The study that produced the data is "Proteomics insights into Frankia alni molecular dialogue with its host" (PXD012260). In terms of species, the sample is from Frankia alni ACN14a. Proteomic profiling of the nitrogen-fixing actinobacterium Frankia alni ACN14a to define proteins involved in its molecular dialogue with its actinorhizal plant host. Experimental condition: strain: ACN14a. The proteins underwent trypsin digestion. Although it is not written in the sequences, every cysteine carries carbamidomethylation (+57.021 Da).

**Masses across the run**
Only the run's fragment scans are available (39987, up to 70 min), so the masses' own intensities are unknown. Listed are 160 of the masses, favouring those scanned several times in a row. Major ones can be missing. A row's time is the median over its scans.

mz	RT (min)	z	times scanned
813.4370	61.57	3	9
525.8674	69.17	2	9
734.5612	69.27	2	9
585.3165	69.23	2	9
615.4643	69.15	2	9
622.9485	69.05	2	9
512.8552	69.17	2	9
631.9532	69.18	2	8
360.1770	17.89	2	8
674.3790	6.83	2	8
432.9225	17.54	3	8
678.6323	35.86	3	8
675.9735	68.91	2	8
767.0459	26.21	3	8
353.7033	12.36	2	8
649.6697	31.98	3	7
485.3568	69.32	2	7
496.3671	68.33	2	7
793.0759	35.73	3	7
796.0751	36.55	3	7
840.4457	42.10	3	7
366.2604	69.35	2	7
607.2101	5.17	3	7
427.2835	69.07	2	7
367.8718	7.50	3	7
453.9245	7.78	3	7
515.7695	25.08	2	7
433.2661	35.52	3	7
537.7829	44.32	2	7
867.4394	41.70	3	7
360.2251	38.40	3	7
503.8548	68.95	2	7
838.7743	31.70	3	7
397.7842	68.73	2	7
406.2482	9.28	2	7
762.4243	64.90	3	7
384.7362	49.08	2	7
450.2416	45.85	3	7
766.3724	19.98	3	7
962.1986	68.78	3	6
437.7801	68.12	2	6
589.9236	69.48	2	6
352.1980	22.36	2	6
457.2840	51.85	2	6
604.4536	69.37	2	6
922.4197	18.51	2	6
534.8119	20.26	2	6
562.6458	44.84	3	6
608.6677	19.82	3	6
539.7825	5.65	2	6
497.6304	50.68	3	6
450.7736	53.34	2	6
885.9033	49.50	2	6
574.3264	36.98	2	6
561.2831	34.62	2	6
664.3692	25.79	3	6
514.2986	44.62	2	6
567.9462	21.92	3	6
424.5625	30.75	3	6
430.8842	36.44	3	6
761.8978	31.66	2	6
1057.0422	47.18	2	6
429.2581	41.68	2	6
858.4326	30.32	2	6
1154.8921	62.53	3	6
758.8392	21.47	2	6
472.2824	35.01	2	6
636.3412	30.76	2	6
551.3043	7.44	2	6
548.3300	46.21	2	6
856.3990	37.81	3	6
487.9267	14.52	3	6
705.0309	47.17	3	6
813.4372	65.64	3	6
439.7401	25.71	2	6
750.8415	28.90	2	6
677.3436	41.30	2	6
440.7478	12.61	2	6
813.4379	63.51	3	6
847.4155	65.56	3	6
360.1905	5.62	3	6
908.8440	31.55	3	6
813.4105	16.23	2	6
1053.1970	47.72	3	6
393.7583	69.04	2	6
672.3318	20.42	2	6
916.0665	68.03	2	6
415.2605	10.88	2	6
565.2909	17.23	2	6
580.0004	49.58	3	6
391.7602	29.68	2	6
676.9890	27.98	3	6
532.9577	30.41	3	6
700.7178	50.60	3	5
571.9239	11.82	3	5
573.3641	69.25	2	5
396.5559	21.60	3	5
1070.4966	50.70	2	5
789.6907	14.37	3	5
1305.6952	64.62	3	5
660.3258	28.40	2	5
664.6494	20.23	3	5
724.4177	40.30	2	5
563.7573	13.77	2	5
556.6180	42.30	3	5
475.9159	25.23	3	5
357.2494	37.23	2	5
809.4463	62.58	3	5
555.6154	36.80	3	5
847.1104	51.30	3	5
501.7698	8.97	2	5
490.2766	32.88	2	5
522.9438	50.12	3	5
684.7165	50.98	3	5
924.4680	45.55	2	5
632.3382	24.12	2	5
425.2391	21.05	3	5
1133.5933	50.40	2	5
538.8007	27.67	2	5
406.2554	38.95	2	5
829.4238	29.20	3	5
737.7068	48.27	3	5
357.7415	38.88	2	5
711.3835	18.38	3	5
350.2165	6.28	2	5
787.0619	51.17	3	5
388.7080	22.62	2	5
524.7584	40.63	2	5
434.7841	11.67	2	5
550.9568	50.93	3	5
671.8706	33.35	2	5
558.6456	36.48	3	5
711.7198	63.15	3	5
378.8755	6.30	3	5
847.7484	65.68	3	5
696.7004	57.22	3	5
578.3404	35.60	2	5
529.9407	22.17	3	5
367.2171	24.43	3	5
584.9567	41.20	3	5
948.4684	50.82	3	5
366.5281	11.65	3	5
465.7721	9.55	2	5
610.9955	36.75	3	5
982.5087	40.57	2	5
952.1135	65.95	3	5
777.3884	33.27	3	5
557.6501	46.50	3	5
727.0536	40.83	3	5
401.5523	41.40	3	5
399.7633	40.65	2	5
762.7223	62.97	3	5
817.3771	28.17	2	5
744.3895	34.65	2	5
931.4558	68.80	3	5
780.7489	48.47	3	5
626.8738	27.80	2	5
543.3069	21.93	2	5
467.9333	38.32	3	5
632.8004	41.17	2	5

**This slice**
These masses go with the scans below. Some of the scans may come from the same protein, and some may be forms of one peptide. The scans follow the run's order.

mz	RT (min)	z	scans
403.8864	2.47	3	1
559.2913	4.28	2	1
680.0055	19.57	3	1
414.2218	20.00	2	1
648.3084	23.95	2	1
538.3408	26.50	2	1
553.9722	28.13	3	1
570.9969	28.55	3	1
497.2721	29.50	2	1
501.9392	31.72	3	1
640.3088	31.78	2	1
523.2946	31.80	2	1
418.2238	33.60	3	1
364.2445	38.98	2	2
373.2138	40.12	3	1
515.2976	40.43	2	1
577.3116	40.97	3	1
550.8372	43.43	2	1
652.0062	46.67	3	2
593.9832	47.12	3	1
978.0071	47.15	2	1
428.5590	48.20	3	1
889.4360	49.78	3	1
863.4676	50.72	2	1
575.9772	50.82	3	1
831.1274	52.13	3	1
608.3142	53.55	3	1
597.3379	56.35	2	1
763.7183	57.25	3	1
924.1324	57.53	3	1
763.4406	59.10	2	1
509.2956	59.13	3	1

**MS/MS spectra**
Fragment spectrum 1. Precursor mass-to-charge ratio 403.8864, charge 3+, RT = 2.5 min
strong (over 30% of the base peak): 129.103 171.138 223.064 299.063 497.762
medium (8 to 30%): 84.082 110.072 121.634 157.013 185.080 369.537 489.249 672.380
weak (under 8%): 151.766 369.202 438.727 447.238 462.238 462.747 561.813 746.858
Top candidate: SKANHGKRPNT - 90%
From: Uncharacterized protein (FRAAL6007, Q0RD42)
Annotated peaks: 84.08 -> K-NH3 immonium, 110.07 -> H immonium, 462.24 -> y8²⁺, 489.25 -> y9-NH3²⁺, 497.76 -> y9²⁺, 561.81 -> y10²⁺, 672.38 -> y6

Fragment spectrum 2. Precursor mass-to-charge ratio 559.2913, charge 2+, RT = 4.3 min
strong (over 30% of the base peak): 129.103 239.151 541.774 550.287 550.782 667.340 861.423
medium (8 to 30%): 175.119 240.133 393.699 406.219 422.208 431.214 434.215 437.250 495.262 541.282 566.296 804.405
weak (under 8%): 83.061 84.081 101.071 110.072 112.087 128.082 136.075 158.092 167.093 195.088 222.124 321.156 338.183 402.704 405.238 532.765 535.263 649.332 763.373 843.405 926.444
Top candidate: QKGHTEVYR - 99%
From: Nitrogen regulatory protein P-II (glnB, Q0RS94)
Annotated peaks: 84.08 -> K-NH3 immonium, 101.07 -> a1, 110.07 -> H immonium, 112.09 -> R-NH3 immonium, 136.08 -> Y immonium, 158.09 -> y1-NH3, 167.09 -> int GH-CO, 175.12 -> y1, 195.09 -> int GH, 239.15 -> b2-H2O, 240.13 -> b2-NH3, 321.16 -> y2-NH3, 338.18 -> y2, 393.70 -> y6-H2O²⁺, 402.70 -> y6²⁺, 422.21 -> y7-H2O²⁺, 431.21 -> y7²⁺, 434.22 -> b4-NH3, 437.25 -> y3, 495.26 -> y8²⁺, 535.26 -> b5-NH3, 550.29 -> precursor-H2O²⁺, 550.78 -> precursor-NH3²⁺, 566.30 -> y4, 649.33 -> y5-H2O, 667.34 -> y5, 763.37 -> b7-NH3, 804.41 -> y6, 843.41 -> y7-H2O, 861.42 -> y7, 926.44 -> b8-NH3

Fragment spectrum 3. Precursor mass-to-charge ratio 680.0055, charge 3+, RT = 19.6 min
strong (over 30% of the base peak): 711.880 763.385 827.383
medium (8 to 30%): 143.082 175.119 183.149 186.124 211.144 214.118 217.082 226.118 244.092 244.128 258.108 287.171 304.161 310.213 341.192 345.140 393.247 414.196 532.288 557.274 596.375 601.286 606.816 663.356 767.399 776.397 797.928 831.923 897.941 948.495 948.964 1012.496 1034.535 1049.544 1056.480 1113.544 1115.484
Top candidate: AATDQEPLVTGKPEAAM(+15.99)HR - 99%
From: Pyridoxal phosphate phosphatase (FRAAL5187, Q0RFB9)
Annotated peaks: 143.08 -> b2, 175.12 -> y1, 183.15 -> int PL-CO, 186.12 -> int GK, 211.14 -> int PL, 217.08 -> int TD, 226.12 -> b3-H2O, 244.09 -> int DQ, 244.13 -> b3, 258.11 -> int QE, 287.17 -> int TGK, 310.21 -> int PLV, 345.14 -> int TDQ, 414.20 -> y7²⁺, 557.27 -> y10²⁺, 596.38 -> int PLVTGK, 601.29 -> y5, 606.82 -> y11²⁺, 663.36 -> y12²⁺, 711.88 -> y13²⁺, 763.39 -> y7-CH4SO, 767.40 -> y14-H2O²⁺, 776.40 -> y14²⁺, 827.38 -> y7, 831.92 -> y15-NH3²⁺, 897.94 -> y16²⁺, 948.50 -> y9-CH4SO, 1012.50 -> y9, 1049.54 -> y10-CH4SO, 1113.54 -> y10

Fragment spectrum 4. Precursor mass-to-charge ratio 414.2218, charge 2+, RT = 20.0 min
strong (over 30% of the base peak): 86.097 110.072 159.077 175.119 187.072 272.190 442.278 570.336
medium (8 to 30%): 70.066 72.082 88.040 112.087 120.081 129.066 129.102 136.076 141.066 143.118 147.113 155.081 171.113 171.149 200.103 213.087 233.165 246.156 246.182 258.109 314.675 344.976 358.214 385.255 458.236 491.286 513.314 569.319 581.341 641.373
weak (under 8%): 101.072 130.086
Top candidate: DAAGAGPLR - 99%
From: Pyridoxal phosphate phosphatase (FRAAL5187, Q0RFB9)
Annotated peaks: 70.07 -> P immonium, 86.10 -> L/I immonium, 88.04 -> a1, 101.07 -> int AG-CO, 112.09 -> R-NH3 immonium, 129.07 -> int AG, 155.08 -> int GP, 159.08 -> a2, 175.12 -> y1, 187.07 -> b2, 200.10 -> int AAG, 258.11 -> b3, 385.26 -> y3, 442.28 -> y4, 513.31 -> y5, 570.34 -> y6, 641.37 -> y7

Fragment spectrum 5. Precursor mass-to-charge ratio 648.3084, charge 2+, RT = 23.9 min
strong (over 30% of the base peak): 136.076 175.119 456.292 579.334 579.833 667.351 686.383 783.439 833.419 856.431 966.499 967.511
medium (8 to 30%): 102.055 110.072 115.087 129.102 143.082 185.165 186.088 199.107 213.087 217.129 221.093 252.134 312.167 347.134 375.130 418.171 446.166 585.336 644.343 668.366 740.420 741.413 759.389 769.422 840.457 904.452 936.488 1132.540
Top candidate: YGGNAM(+15.99)TEPALR - 99%
From: Acetylglutamate kinase (argB, Q0RFA8)
Annotated peaks: 102.06 -> E immonium, 136.08 -> Y immonium, 175.12 -> y1, 221.09 -> b2, 375.13 -> b4-NH3, 446.17 -> b5-NH3, 456.29 -> y4, 585.34 -> y5, 668.37 -> y6-H2O, 686.38 -> y6, 769.42 -> y7-CH4SO, 833.42 -> y7, 840.46 -> y8-CH4SO, 904.45 -> y8, 1132.54 -> y11

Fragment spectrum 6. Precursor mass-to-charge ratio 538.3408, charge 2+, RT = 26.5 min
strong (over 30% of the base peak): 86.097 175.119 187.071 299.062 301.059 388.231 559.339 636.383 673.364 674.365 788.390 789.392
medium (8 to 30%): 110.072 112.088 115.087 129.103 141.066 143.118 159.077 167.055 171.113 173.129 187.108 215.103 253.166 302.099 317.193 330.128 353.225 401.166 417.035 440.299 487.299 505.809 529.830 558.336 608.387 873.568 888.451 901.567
Top candidate: GLLRPAPPVR - 99%
From: Pyridoxal phosphate phosphatase (FRAAL5187, Q0RFB9)
Annotated peaks: 86.10 -> L/I immonium, 112.09 -> R-NH3 immonium, 143.12 -> a2, 171.11 -> b2, 175.12 -> y1, 353.23 -> b7²⁺, 388.23 -> y7-NH3²⁺, 440.30 -> b4, 529.83 -> precursor-NH3²⁺, 608.39 -> b6, 636.38 -> y6, 873.57 -> a9, 901.57 -> b9
Probable co-eluting peptide: ADVDDAVAAAR [z=2] - 187.07 -> b2, 317.19 -> y3, 401.17 -> b4, 487.30 -> y5, 558.34 -> y6, 673.36 -> y7, 788.39 -> y8

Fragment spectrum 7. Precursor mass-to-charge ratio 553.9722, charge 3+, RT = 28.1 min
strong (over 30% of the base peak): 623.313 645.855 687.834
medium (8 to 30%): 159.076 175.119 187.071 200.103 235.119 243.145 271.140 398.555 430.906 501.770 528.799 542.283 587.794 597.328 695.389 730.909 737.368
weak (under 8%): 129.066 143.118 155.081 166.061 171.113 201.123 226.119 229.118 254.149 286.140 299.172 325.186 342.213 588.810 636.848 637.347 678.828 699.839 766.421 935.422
Top candidate: GAAAVPHAAEAIAAAGRR - 90%
From: Pyridoxal phosphate phosphatase (FRAAL5187, Q0RFB9)
Annotated peaks: 129.07 -> b2, 143.12 -> int AV-CO, 171.11 -> int AV, 175.12 -> y1, 200.10 -> b3, 235.12 -> int PH, 243.15 -> a4, 271.14 -> b4, 528.80 -> y11²⁺, 588.81 -> y12-NH3²⁺, 597.33 -> y12²⁺, 637.35 -> y13-NH3²⁺, 645.86 -> y13²⁺, 695.39 -> y14²⁺, 730.91 -> y15²⁺, 766.42 -> y16²⁺

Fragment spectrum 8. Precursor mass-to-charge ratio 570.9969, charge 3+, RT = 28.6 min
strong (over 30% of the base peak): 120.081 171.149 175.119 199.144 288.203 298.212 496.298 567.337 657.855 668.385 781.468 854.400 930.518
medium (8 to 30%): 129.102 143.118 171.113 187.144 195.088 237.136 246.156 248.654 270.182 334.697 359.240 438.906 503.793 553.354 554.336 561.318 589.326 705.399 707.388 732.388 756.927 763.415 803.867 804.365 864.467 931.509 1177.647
Top candidate: VVVVHGGGPQITAHLAR - 99%
From: Acetylglutamate kinase (argB, Q0RFA8)
Annotated peaks: 171.15 -> a2, 175.12 -> y1, 195.09 -> int HG, 199.14 -> b2, 237.14 -> int VH, 246.16 -> y2, 248.65 -> y4²⁺, 298.21 -> b3, 334.70 -> y6²⁺, 359.24 -> y3, 496.30 -> y4, 503.79 -> y9²⁺, 567.34 -> y5, 589.33 -> y12²⁺, 657.86 -> y13²⁺, 668.39 -> y6, 705.40 -> b8, 707.39 -> y14²⁺, 756.93 -> y15²⁺, 781.47 -> y7, 930.52 -> b10, 1177.65 -> y12

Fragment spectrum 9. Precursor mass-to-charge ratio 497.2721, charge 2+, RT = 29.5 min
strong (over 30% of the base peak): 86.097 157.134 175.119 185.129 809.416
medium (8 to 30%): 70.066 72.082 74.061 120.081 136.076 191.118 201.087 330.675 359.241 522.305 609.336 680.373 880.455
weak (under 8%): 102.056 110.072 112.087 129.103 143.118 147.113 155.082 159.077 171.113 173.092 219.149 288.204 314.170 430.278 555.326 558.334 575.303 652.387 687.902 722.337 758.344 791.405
Top candidate: LAEASYAIR - 99%
From: Pyridoxal phosphate phosphatase (FRAAL5187, Q0RFB9)
Annotated peaks: 86.10 -> L/I immonium, 102.06 -> E immonium, 112.09 -> R-NH3 immonium, 136.08 -> Y immonium, 157.13 -> a2, 159.08 -> int AS, 173.09 -> int AE-CO, 175.12 -> y1, 185.13 -> b2, 201.09 -> int AE, 288.20 -> y2, 314.17 -> b3, 359.24 -> y3, 522.31 -> y4, 609.34 -> y5, 680.37 -> y6, 791.41 -> y7-H2O, 809.42 -> y7, 880.46 -> y8

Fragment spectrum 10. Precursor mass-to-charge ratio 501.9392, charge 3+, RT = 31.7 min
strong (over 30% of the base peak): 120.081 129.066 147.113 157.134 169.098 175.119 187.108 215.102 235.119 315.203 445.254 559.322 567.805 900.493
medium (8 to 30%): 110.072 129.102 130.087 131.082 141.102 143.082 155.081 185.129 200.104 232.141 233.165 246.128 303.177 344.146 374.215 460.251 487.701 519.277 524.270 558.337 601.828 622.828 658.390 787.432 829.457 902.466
Compared with scan 7, this peptide measures about 156.10 Da lighter. Shared peaks include that scan's b2, b3 and y1. Shifted by that mass, divided by the ion's charge: that scan's y12²⁺ to 519.28 (y11²⁺ here), y13²⁺ to 567.81 (y12²⁺ here).
Top candidate: GAAAVPHAAEAIAAAGR - 99%
From: Pyridoxal phosphate phosphatase (FRAAL5187, Q0RFB9)
Annotated peaks: 110.07 -> H immonium, 129.07 -> b2, 175.12 -> y1, 200.10 -> b3, 232.14 -> y2, 303.18 -> y3, 374.22 -> y4, 445.25 -> y5, 519.28 -> y11²⁺, 558.34 -> y6, 567.81 -> y12²⁺, 829.46 -> y9, 900.49 -> y10

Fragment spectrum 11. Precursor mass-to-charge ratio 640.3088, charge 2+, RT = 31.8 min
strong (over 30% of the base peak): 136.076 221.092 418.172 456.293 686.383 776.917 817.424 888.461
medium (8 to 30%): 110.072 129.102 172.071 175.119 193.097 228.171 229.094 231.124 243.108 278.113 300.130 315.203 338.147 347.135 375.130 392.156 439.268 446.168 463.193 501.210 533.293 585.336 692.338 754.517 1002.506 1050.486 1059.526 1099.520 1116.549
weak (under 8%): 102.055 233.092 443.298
Relative to scan 5, the neutral mass is about 16.00 Da lighter. Shared peaks include scan 5's b2, y1, y4, y5 and y6. Shifted by that mass: that scan's y7 to 817.42, y8 to 888.46, y11 to 1116.55.
Top candidate: YGGNAMTEPALR - 99%
From: Acetylglutamate kinase (argB, Q0RFA8)
Annotated peaks: 102.06 -> E immonium, 136.08 -> Y immonium, 172.07 -> int GN, 175.12 -> y1, 193.10 -> a2, 221.09 -> b2, 229.09 -> int GGN, 243.11 -> int GNA, 278.11 -> b3, 300.13 -> int GGNA, 375.13 -> b4-NH3, 392.16 -> b4, 439.27 -> y4-NH3, 446.17 -> b5-NH3, 456.29 -> y4, 463.19 -> b5, 585.34 -> y5, 686.38 -> y6, 817.42 -> y7, 888.46 -> y8, 1002.51 -> y9, 1059.53 -> y10, 1099.52 -> y11-NH3, 1116.55 -> y11

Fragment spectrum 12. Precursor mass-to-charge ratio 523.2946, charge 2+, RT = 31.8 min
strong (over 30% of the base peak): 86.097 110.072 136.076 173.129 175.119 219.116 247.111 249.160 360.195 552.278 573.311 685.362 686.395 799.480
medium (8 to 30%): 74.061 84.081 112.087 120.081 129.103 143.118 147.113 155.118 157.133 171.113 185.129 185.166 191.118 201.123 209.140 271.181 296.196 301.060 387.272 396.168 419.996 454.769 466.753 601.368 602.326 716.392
Top candidate: M(+15.99)VLLGQVNR - 99%
From: Acetylglutamate kinase (argB, Q0RFA8)
Annotated peaks: 86.10 -> L/I immonium, 112.09 -> R-NH3 immonium, 143.12 -> int LG-CO, 171.11 -> int LG, 175.12 -> y1, 219.12 -> a2, 247.11 -> b2, 296.20 -> b3-CH4SO, 360.20 -> b3, 573.31 -> y5, 686.40 -> y6, 799.48 -> y7

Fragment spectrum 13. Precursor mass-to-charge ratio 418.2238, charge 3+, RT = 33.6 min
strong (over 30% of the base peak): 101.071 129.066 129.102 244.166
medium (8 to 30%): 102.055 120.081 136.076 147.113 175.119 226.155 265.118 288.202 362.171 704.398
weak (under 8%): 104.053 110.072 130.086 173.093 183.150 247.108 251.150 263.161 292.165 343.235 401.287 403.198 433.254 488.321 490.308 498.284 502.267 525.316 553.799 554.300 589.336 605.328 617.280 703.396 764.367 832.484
Top candidate: GAEYKVDFVPK - 99%
From: Nitrogen regulatory protein P-II (glnB, Q0RS94)
Annotated peaks: 101.07 -> a2, 102.06 -> E immonium, 120.08 -> F immonium, 129.07 -> b2, 129.10 -> y1-H2O, 130.09 -> y1-NH3, 136.08 -> Y immonium, 147.11 -> y1, 226.16 -> y2-H2O, 244.17 -> y2, 292.17 -> int YK, 343.24 -> y3, 362.17 -> int VDF, 490.31 -> y4, 498.28 -> y8²⁺, 553.80 -> y9-H2O²⁺, 554.30 -> y9-H2O²⁺ isotope, 605.33 -> y5, 704.40 -> y6

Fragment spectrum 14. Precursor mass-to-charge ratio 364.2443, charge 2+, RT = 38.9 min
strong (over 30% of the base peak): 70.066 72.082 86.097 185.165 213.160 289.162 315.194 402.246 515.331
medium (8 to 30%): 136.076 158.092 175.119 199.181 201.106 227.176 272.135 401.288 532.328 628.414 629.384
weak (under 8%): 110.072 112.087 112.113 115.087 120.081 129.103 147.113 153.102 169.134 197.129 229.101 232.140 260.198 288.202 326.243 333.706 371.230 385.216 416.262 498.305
Top candidate: VLLLGGR - 98%
From: Pyridoxal phosphate phosphatase (FRAAL5187, Q0RFB9)
Annotated peaks: 72.08 -> V immonium, 86.10 -> L/I immonium, 112.09 -> R-NH3 immonium, 158.09 -> y1-NH3, 175.12 -> y1, 185.17 -> a2, 199.18 -> int LL-CO, 213.16 -> b2, 227.18 -> int LL, 232.14 -> y2, 272.14 -> y3-NH3, 289.16 -> y3, 326.24 -> b3, 385.22 -> y4-NH3, 402.25 -> y4, 498.31 -> y5-NH3, 515.33 -> y5, 628.41 -> y6

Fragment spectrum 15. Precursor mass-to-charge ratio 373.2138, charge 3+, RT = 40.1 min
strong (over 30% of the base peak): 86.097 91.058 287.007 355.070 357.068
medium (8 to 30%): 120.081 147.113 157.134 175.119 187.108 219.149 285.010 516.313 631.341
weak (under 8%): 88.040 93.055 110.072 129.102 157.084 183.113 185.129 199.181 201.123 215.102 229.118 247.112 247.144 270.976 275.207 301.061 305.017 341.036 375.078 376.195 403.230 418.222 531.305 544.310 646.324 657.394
Top candidate: no confident match

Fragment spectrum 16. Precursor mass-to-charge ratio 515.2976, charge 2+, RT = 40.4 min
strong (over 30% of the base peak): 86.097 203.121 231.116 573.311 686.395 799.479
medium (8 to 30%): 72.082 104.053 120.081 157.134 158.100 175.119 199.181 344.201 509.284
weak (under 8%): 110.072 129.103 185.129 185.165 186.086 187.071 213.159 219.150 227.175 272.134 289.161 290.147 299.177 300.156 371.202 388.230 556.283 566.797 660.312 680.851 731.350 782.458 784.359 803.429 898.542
Compared with scan 12, the neutral mass is about 15.99 Da lighter. Recurring here: scan 12's y1, y5, y6 and y7. Moved by the same mass: that scan's b2 to 231.12, b3 to 344.20.
Top candidate: MVLLGQVNR - 99%
From: Acetylglutamate kinase (argB, Q0RFA8)
Annotated peaks: 72.08 -> V immonium, 86.10 -> L/I immonium, 104.05 -> M immonium, 175.12 -> y1, 185.17 -> int VL-CO, 186.09 -> int GQ, 199.18 -> int LL-CO, 203.12 -> a2, 213.16 -> int VL, 227.18 -> int LL, 231.12 -> b2, 272.13 -> y2-NH3, 289.16 -> y2, 344.20 -> b3, 371.20 -> y3-NH3, 388.23 -> y3, 556.28 -> y5-NH3, 573.31 -> y5, 686.40 -> y6, 782.46 -> y7-NH3, 799.48 -> y7, 898.54 -> y8

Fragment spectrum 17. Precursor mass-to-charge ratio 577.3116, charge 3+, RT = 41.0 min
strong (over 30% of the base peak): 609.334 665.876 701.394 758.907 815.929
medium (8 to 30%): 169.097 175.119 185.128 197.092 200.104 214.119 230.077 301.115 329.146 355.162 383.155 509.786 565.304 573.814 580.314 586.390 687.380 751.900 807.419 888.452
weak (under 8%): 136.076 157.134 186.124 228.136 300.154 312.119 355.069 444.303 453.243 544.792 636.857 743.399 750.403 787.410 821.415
Top candidate: VNDALAQLTSSGELRR - 99%
From: ABC transporter substrate-binding protein (FRAAL2382, Q0RN61)
Annotated peaks: 157.13 -> int AL-CO, 175.12 -> y1, 185.13 -> int AL, 186.12 -> a2, 197.09 -> b2-NH3, 200.10 -> int AQ, 214.12 -> b2, 230.08 -> int ND, 300.15 -> int DAL, 301.12 -> int NDA, 312.12 -> b3-NH3, 329.15 -> b3, 383.16 -> b4-NH3, 444.30 -> y3, 453.24 -> y8²⁺, 509.79 -> y9²⁺, 565.30 -> y10-NH3²⁺, 573.81 -> y10²⁺, 609.33 -> y11²⁺, 665.88 -> y12²⁺, 701.39 -> y13²⁺, 758.91 -> y14²⁺, 787.41 -> y7-NH3, 807.42 -> y15-NH3²⁺, 815.93 -> y15²⁺, 888.45 -> y8-NH3

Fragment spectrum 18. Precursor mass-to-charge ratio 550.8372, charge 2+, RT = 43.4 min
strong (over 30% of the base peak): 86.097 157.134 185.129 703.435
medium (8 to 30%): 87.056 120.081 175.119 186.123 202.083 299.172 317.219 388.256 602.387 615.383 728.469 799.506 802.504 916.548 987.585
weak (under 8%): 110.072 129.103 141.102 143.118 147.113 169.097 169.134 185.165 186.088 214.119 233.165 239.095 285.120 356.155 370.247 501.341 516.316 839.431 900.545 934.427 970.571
Top candidate: IANVTTLAGLK - 99%
From: ABC transporter substrate-binding protein (FRAAL2382, Q0RN61)
Annotated peaks: 86.10 -> L/I immonium, 87.06 -> N immonium, 129.10 -> y1-H2O, 147.11 -> y1, 157.13 -> a2, 185.13 -> b2, 186.09 -> int AN, 186.12 -> int NV-CO, 214.12 -> int NV, 299.17 -> b3, 317.22 -> y3, 370.25 -> y4-H2O, 388.26 -> y4, 501.34 -> y5, 602.39 -> y6, 703.44 -> y7, 802.50 -> y8, 916.55 -> y9, 987.59 -> y10
Probable co-eluting peptide: SNTALVEVLR [z=2] - 175.12 -> y1, 202.08 -> b2, 516.32 -> y4, 615.38 -> y5, 728.47 -> y6, 799.51 -> y7

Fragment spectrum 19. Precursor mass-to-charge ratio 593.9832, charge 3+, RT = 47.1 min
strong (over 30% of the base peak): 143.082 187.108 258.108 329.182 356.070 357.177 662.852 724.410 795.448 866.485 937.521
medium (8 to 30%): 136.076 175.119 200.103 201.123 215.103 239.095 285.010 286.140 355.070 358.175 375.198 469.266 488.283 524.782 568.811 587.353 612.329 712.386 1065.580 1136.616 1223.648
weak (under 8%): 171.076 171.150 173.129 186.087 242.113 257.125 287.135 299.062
Top candidate: AADVVTSAQAAAHVLAER - 99%
From: Pyridoxal phosphate phosphatase (FRAAL5187, Q0RFB9)
Annotated peaks: 143.08 -> b2, 173.13 -> int VT-CO, 175.12 -> y1, 187.11 -> int DV-CO, 200.10 -> int AQ, 201.12 -> int VT, 215.10 -> int DV, 258.11 -> b3, 286.14 -> int ADV, 287.14 -> y2-NH3, 329.18 -> a4, 357.18 -> b4, 358.18 -> y3-NH3, 375.20 -> y3, 469.27 -> y9²⁺, 488.28 -> y4, 524.78 -> y10-NH3²⁺, 568.81 -> y11²⁺, 587.35 -> y5, 612.33 -> y12²⁺, 662.85 -> y13²⁺, 712.39 -> y14²⁺, 724.41 -> y6, 795.45 -> y7, 866.49 -> y8, 937.52 -> y9, 1065.58 -> y10, 1136.62 -> y11, 1223.65 -> y12

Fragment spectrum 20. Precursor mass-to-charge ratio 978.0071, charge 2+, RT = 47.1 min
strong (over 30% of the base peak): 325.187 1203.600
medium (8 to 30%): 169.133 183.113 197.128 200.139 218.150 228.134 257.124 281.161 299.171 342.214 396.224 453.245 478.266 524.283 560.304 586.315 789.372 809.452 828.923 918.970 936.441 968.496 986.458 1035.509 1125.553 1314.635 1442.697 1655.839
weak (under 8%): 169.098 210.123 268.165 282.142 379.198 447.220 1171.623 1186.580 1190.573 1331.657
Top candidate: QVAPVQQPAVFNDLNDAK selected as M+1 - 99%
From: ABC transporter substrate-binding protein (FRAAL2382, Q0RN61)
Annotated peaks: 169.10 -> int AP, 169.13 -> int PV-CO, 197.13 -> int PV, 200.14 -> a2, 210.12 -> b2-H2O, 218.15 -> y2, 228.13 -> b2, 257.12 -> int QQ, 268.17 -> int VAP, 281.16 -> b3-H2O, 282.14 -> b3-NH3, 299.17 -> b3, 325.19 -> int PVQ, 379.20 -> b4-NH3, 396.22 -> b4, 447.22 -> y4, 453.25 -> int PVQQ, 478.27 -> b5-NH3, 560.30 -> y5, 789.37 -> y7, 936.44 -> y8, 968.50 -> precursor-H2O²⁺, 1035.51 -> y9, 1186.58 -> y11-NH3, 1203.60 -> y11, 1314.64 -> y12-NH3, 1331.66 -> y12, 1442.70 -> y13-NH3, 1655.84 -> y15

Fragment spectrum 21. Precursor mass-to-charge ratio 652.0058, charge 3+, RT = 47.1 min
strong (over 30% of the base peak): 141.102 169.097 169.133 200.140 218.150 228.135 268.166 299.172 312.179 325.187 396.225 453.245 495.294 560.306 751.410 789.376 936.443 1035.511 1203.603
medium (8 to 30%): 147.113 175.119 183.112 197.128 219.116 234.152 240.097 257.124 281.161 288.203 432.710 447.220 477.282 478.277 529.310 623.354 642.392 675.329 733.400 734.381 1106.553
Top candidate: QVAPVQQPAVFNDLNDAK - 99%
From: ABC transporter substrate-binding protein (FRAAL2382, Q0RN61)
Annotated peaks: 141.10 -> int AP-CO, 147.11 -> y1, 169.10 -> int AP, 169.13 -> int PV-CO, 197.13 -> int PV, 200.14 -> a2, 218.15 -> y2, 228.14 -> b2, 257.12 -> int QQ, 268.17 -> int VAP, 281.16 -> b3-H2O, 299.17 -> b3, 325.19 -> int PVQ, 396.23 -> b4, 447.22 -> y4, 453.25 -> int PVQQ, 477.28 -> b5-H2O, 495.29 -> b5, 560.31 -> y5, 623.35 -> b6, 675.33 -> y6, 733.40 -> b7-H2O, 734.38 -> b7-NH3, 751.41 -> b7, 789.38 -> y7, 936.44 -> y8, 1035.51 -> y9, 1106.55 -> y10, 1203.60 -> y11

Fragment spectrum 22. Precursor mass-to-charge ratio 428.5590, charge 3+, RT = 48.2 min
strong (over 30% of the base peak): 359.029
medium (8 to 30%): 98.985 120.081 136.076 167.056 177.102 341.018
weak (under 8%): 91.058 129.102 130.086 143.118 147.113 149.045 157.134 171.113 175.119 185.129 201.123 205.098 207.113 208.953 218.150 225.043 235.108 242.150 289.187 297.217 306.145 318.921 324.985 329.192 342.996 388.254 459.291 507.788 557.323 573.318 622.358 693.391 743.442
Top candidate: GFESAVAYAVAAK - 99%
From: ABC transporter substrate-binding protein (FRAAL2382, Q0RN61)
Annotated peaks: 120.08 -> F immonium, 129.10 -> y1-H2O, 130.09 -> y1-NH3, 136.08 -> Y immonium, 147.11 -> y1, 177.10 -> a2, 201.12 -> y2-NH3, 205.10 -> b2, 218.15 -> y2, 242.15 -> int AVA, 289.19 -> y3, 306.15 -> a3, 388.25 -> y4, 459.29 -> y5, 622.36 -> y6, 693.39 -> y7

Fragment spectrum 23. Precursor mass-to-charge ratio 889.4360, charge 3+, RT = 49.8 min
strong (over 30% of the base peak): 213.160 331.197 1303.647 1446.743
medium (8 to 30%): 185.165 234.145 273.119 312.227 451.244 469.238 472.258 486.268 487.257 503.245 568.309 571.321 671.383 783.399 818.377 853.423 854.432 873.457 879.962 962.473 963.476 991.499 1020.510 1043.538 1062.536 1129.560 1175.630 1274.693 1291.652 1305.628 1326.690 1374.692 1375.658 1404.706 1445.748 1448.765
Top candidate: SGQLTVATDSPAYAPWFSDGKPANGK selected as M+1 - 90%
From: ABC transporter substrate-binding protein (FRAAL2382, Q0RN61)
Annotated peaks: 273.12 -> b3, 469.24 -> b5-H2O, 486.27 -> y5, 487.26 -> b5, 568.31 -> b6-H2O, 671.38 -> y7, 853.42 -> y16²⁺, 873.46 -> y9, 1020.51 -> y10, 1303.65 -> y12, 1374.69 -> y13

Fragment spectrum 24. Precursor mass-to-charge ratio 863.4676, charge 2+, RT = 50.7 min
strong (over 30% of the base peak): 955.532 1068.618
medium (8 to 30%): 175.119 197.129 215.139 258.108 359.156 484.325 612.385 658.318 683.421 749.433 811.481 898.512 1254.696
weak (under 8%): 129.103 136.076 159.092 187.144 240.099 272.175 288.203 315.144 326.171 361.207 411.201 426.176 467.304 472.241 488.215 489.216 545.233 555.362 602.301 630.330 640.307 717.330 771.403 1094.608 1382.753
Top candidate: ITEQWLGSQAGAPVLR - 99%
From: ABC transporter substrate-binding protein (FRAAL2382, Q0RN61)
Annotated peaks: 159.09 -> W immonium, 175.12 -> y1, 187.14 -> a2, 197.13 -> b2-H2O, 215.14 -> b2, 240.10 -> int EQ-H2O, 258.11 -> int EQ, 288.20 -> y2, 315.14 -> int QW, 326.17 -> b3-H2O, 359.16 -> int TEQ, 472.24 -> b4, 484.33 -> y4, 545.23 -> int TEQW, 555.36 -> y5, 612.39 -> y6, 630.33 -> a5, 640.31 -> b5-H2O, 658.32 -> b5, 683.42 -> y7, 771.40 -> b6, 811.48 -> y8, 898.51 -> y9, 955.53 -> y10, 1068.62 -> y11, 1254.70 -> y12, 1382.75 -> y13

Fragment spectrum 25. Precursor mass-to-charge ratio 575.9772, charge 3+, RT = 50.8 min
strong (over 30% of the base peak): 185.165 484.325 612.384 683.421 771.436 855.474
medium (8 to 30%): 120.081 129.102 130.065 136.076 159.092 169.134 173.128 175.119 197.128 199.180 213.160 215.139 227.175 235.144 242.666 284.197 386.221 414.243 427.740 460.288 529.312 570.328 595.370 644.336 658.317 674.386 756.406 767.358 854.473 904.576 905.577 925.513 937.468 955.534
Same neutral mass as scan 24, in a different charge state and at about the same time. Recurring here: that scan's b2, b5, y1, y4, y6, y7 and y10.
Top candidate: ITEQWLGSQAGAPVLR - 90%
From: ABC transporter substrate-binding protein (FRAAL2382, Q0RN61)
Annotated peaks: 159.09 -> W immonium, 175.12 -> y1, 197.13 -> b2-H2O, 215.14 -> b2, 242.67 -> y4²⁺, 484.33 -> y4, 612.38 -> y6, 658.32 -> b5, 683.42 -> y7, 756.41 -> y14²⁺, 955.53 -> y10

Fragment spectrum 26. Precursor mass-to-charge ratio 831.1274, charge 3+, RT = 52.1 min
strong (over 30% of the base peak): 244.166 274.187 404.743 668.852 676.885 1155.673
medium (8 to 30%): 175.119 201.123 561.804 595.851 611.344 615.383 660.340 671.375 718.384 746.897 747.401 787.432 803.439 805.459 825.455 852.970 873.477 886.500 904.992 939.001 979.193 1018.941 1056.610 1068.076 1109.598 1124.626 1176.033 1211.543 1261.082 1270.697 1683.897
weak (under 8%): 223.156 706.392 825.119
Top candidate: RRPAIVDGQEVDVGLVGDIVEVR - 99%
From: Acetylglutamate kinase (argB, Q0RFA8)
Annotated peaks: 175.12 -> y1, 274.19 -> y2, 404.74 -> b7²⁺, 561.80 -> b10²⁺, 611.34 -> b11²⁺, 615.38 -> y5, 660.34 -> b12-NH3²⁺, 668.85 -> b12²⁺, 718.38 -> b13²⁺, 746.90 -> b14²⁺, 747.40 -> b14²⁺ isotope, 787.43 -> y7, 803.44 -> b15²⁺, 825.12 -> precursor-H2O³⁺, 825.46 -> precursor-NH3³⁺, 852.97 -> b16²⁺, 886.50 -> y8, 939.00 -> b18²⁺, 1056.61 -> y10, 1109.60 -> b21²⁺, 1155.67 -> y11, 1270.70 -> y12, 1683.90 -> y16

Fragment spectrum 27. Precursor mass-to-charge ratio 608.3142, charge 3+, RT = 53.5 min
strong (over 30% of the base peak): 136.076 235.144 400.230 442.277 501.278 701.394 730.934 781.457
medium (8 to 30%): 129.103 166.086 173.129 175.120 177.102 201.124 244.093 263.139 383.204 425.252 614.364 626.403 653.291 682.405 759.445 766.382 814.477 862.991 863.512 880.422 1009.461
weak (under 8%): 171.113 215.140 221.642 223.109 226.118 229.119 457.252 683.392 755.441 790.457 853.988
Top candidate: KFDFDINEISITPQR - 99%
From: ABC transporter substrate-binding protein (FRAAL2382, Q0RN61)
Annotated peaks: 175.12 -> y1, 383.20 -> y3-NH3, 400.23 -> y3, 501.28 -> y4, 614.36 -> y5, 653.29 -> b5, 683.39 -> y6-H2O, 701.39 -> y6, 766.38 -> b6, 814.48 -> y7, 880.42 -> b7, 1009.46 -> b8

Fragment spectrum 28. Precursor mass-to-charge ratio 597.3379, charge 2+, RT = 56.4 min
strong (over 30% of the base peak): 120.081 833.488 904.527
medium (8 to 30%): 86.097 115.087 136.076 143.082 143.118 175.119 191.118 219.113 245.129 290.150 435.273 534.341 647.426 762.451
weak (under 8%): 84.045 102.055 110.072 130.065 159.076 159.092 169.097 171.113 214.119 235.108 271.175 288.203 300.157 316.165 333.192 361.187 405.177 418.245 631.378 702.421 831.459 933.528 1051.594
Top candidate: AAFAADIVFLR - 99%
From: Acetylglutamate kinase (argB, Q0RFA8)
Annotated peaks: 86.10 -> L/I immonium, 115.09 -> a2, 120.08 -> F immonium, 143.08 -> b2, 175.12 -> y1, 191.12 -> int AF-CO, 219.11 -> int AF, 271.18 -> y2-NH3, 288.20 -> y2, 290.15 -> b3, 300.16 -> int ADI, 333.19 -> a4, 361.19 -> b4, 405.18 -> int FAAD, 418.25 -> y3-NH3, 435.27 -> y3, 534.34 -> y4, 647.43 -> y5, 762.45 -> y6, 833.49 -> y7, 904.53 -> y8, 1051.59 -> y9

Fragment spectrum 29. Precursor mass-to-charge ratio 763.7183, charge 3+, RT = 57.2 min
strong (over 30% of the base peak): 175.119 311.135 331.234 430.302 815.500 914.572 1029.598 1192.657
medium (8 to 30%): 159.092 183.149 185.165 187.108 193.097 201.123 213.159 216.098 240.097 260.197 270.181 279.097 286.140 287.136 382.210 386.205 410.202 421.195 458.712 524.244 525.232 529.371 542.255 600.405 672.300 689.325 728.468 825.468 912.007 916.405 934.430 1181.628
Top candidate: QQAVDFSTGYYDVSQAVVALK - 99%
From: ABC transporter substrate-binding protein (FRAAL2382, Q0RN61)
Annotated peaks: 187.11 -> int VS, 216.10 -> int SQ, 240.10 -> b2-NH3, 260.20 -> y2, 270.18 -> int AVV, 279.10 -> int YD, 286.14 -> int AVD, 287.14 -> int SQA, 311.14 -> b3-NH3, 331.23 -> y3, 386.21 -> int VSQA, 410.20 -> b4-NH3, 430.30 -> y4, 524.24 -> b5-H2O, 525.23 -> b5-NH3, 529.37 -> y5, 542.26 -> b5, 600.41 -> y6, 672.30 -> b6-NH3, 689.33 -> b6, 728.47 -> y7, 815.50 -> y8, 914.57 -> y9, 916.41 -> b9-H2O, 934.43 -> b9, 1029.60 -> y10, 1192.66 -> y11

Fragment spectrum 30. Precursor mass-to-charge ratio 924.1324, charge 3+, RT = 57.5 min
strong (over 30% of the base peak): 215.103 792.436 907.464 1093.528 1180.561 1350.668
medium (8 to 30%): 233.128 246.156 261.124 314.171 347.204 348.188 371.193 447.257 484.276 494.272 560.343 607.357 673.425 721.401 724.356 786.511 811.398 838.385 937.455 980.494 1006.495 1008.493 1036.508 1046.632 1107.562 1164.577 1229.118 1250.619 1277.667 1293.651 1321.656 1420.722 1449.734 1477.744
Top candidate: DVVGLVNDHGPFAVGLSGEDANLFTAR - 99%
From: Acetylglutamate kinase (argB, Q0RFA8)
Annotated peaks: 215.10 -> b2, 246.16 -> y2, 314.17 -> b3, 347.20 -> y3, 371.19 -> b4, 484.28 -> b5, 494.27 -> y4, 607.36 -> y5, 721.40 -> y6, 792.44 -> y7, 907.46 -> y8, 1006.50 -> b10, 1036.51 -> y9, 1093.53 -> y10, 1180.56 -> y11, 1229.12 -> y24²⁺, 1250.62 -> b12, 1293.65 -> y12, 1321.66 -> b13, 1350.67 -> y13, 1420.72 -> b14, 1449.73 -> y14, 1477.74 -> b15

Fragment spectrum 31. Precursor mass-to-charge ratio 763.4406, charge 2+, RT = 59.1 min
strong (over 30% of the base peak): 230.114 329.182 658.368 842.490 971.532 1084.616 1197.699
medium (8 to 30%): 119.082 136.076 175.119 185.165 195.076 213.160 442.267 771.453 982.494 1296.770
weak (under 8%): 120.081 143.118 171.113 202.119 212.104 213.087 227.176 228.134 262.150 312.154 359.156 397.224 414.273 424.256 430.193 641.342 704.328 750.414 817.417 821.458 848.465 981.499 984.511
Top candidate: TQVLIEALPWLSR - 99%
From: Acetylglutamate kinase (argB, Q0RFA8)
Annotated peaks: 175.12 -> y1, 185.17 -> int VL-CO, 202.12 -> a2, 212.10 -> b2-H2O, 213.09 -> b2-NH3, 213.16 -> int VL, 227.18 -> int LI, 228.13 -> int QV, 230.11 -> b2, 262.15 -> y2, 312.15 -> b3-NH3, 329.18 -> b3, 397.22 -> int LPW, 414.27 -> a4, 424.26 -> b4-H2O, 442.27 -> b4, 641.34 -> y5-NH3, 658.37 -> y5, 771.45 -> y6, 842.49 -> y7, 971.53 -> y8, 1084.62 -> y9, 1197.70 -> y10, 1296.77 -> y11

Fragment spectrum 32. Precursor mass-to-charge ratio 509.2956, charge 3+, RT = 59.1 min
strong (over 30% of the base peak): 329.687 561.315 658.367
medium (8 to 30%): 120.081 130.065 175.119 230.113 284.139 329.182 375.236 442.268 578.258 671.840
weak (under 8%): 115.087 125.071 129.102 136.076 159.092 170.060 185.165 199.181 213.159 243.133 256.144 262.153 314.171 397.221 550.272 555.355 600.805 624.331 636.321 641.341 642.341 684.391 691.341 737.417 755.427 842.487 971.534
The same neutral mass as scan 31, in a different charge state and at about the same time. The peaks in common include scan 31's b2, b3, b4, y1, y2, y5, y7 and y8.
Top candidate: TQVLIEALPWLSR - 99%
From: Acetylglutamate kinase (argB, Q0RFA8)
Annotated peaks: 159.09 -> W immonium, 175.12 -> y1, 185.17 -> int VL-CO, 213.16 -> int VL, 230.11 -> b2, 243.13 -> int IE, 256.14 -> int PW-CO, 262.15 -> y2, 284.14 -> int PW, 314.17 -> int IEA, 329.18 -> b3, 329.69 -> y5²⁺, 375.24 -> y3, 397.22 -> int LPW, 442.27 -> b4, 555.36 -> b5, 561.32 -> y4, 641.34 -> y5-NH3, 658.37 -> y5, 684.39 -> b6, 737.42 -> b7-H2O, 755.43 -> b7, 842.49 -> y7, 971.53 -> y8

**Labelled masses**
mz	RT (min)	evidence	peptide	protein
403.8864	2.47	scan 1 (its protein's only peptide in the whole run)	SKANHGKRPNT	Uncharacterized protein (Q0RD42) (rests on one peptide)
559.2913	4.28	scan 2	QKGHTEVYR	glnB
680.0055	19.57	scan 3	AATDQEPLVTGKPEAAM(+15.99)HR	Pyridoxal phosphate phosphatase (Q0RFB9)
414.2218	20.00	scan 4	DAAGAGPLR	Pyridoxal phosphate phosphatase (Q0RFB9)
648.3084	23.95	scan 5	YGGNAM(+15.99)TEPALR	argB
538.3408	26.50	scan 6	GLLRPAPPVR	Pyridoxal phosphate phosphatase (Q0RFB9)
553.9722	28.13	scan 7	GAAAVPHAAEAIAAAGRR	Pyridoxal phosphate phosphatase (Q0RFB9)
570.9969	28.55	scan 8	VVVVHGGGPQITAHLAR	argB
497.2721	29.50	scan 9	LAEASYAIR	Pyridoxal phosphate phosphatase (Q0RFB9)
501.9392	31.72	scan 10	GAAAVPHAAEAIAAAGR	Pyridoxal phosphate phosphatase (Q0RFB9)
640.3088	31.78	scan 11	YGGNAMTEPALR	argB
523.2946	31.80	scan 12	M(+15.99)VLLGQVNR	argB
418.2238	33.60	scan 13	GAEYKVDFVPK	glnB
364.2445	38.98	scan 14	VLLLGGR	Pyridoxal phosphate phosphatase (Q0RFB9)
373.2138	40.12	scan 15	no label	-
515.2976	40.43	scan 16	MVLLGQVNR	argB
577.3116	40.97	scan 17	VNDALAQLTSSGELRR	ABC transporter substrate-binding protein (Q0RN61)
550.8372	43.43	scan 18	IANVTTLAGLK	ABC transporter substrate-binding protein (Q0RN61)
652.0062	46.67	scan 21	QVAPVQQPAVFNDLNDAK	ABC transporter substrate-binding protein (Q0RN61)
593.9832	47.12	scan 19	AADVVTSAQAAAHVLAER	Pyridoxal phosphate phosphatase (Q0RFB9)
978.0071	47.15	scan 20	QVAPVQQPAVFNDLNDAK selected as M+1	ABC transporter substrate-binding protein (Q0RN61)
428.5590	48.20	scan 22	GFESAVAYAVAAK	ABC transporter substrate-binding protein (Q0RN61)
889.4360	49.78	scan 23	SGQLTVATDSPAYAPWFSDGKPANGK selected as M+1	ABC transporter substrate-binding protein (Q0RN61)
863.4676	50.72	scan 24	ITEQWLGSQAGAPVLR	ABC transporter substrate-binding protein (Q0RN61)
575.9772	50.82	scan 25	ITEQWLGSQAGAPVLR	ABC transporter substrate-binding protein (Q0RN61)
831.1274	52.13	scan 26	RRPAIVDGQEVDVGLVGDIVEVR	argB
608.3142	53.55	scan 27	KFDFDINEISITPQR	ABC transporter substrate-binding protein (Q0RN61)
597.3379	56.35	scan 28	AAFAADIVFLR	argB
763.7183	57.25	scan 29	QQAVDFSTGYYDVSQAVVALK	ABC transporter substrate-binding protein (Q0RN61)
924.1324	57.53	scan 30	DVVGLVNDHGPFAVGLSGEDANLFTAR	argB
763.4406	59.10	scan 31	TQVLIEALPWLSR	argB
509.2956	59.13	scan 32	TQVLIEALPWLSR	argB

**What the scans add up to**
- Scans 2 and 13: 2 peptides of Nitrogen regulatory protein P-II (glnB, Q0RS94). These scans cover residues 40-59 of its 113 residues.
- Scans 3, 4, 6, 7, 9, 10, 14 and 19: 8 peptides of Pyridoxal phosphate phosphatase (FRAAL5187, Q0RFB9). These scans cover residues 6-14, 38-55, 86-103, 110-116, 153-161, 194-212 and 275-284 of its 380 residues.
- Scans 5, 8, 11, 12, 16, 26, 28, 30, 31 and 32: 7 peptides of Acetylglutamate kinase (argB, Q0RFA8). These scans cover residues 42-54, 64-86, 92-108 and 132-190 of its 343 residues.
- Scans 17, 18, 20, 21, 22, 23, 24, 25, 27 and 29: 8 peptides of ABC transporter substrate-binding protein (FRAAL2382, Q0RN61). These scans cover residues 41-79, 104-139, 143-153, 172-189 and 247-278 of its 278 residues.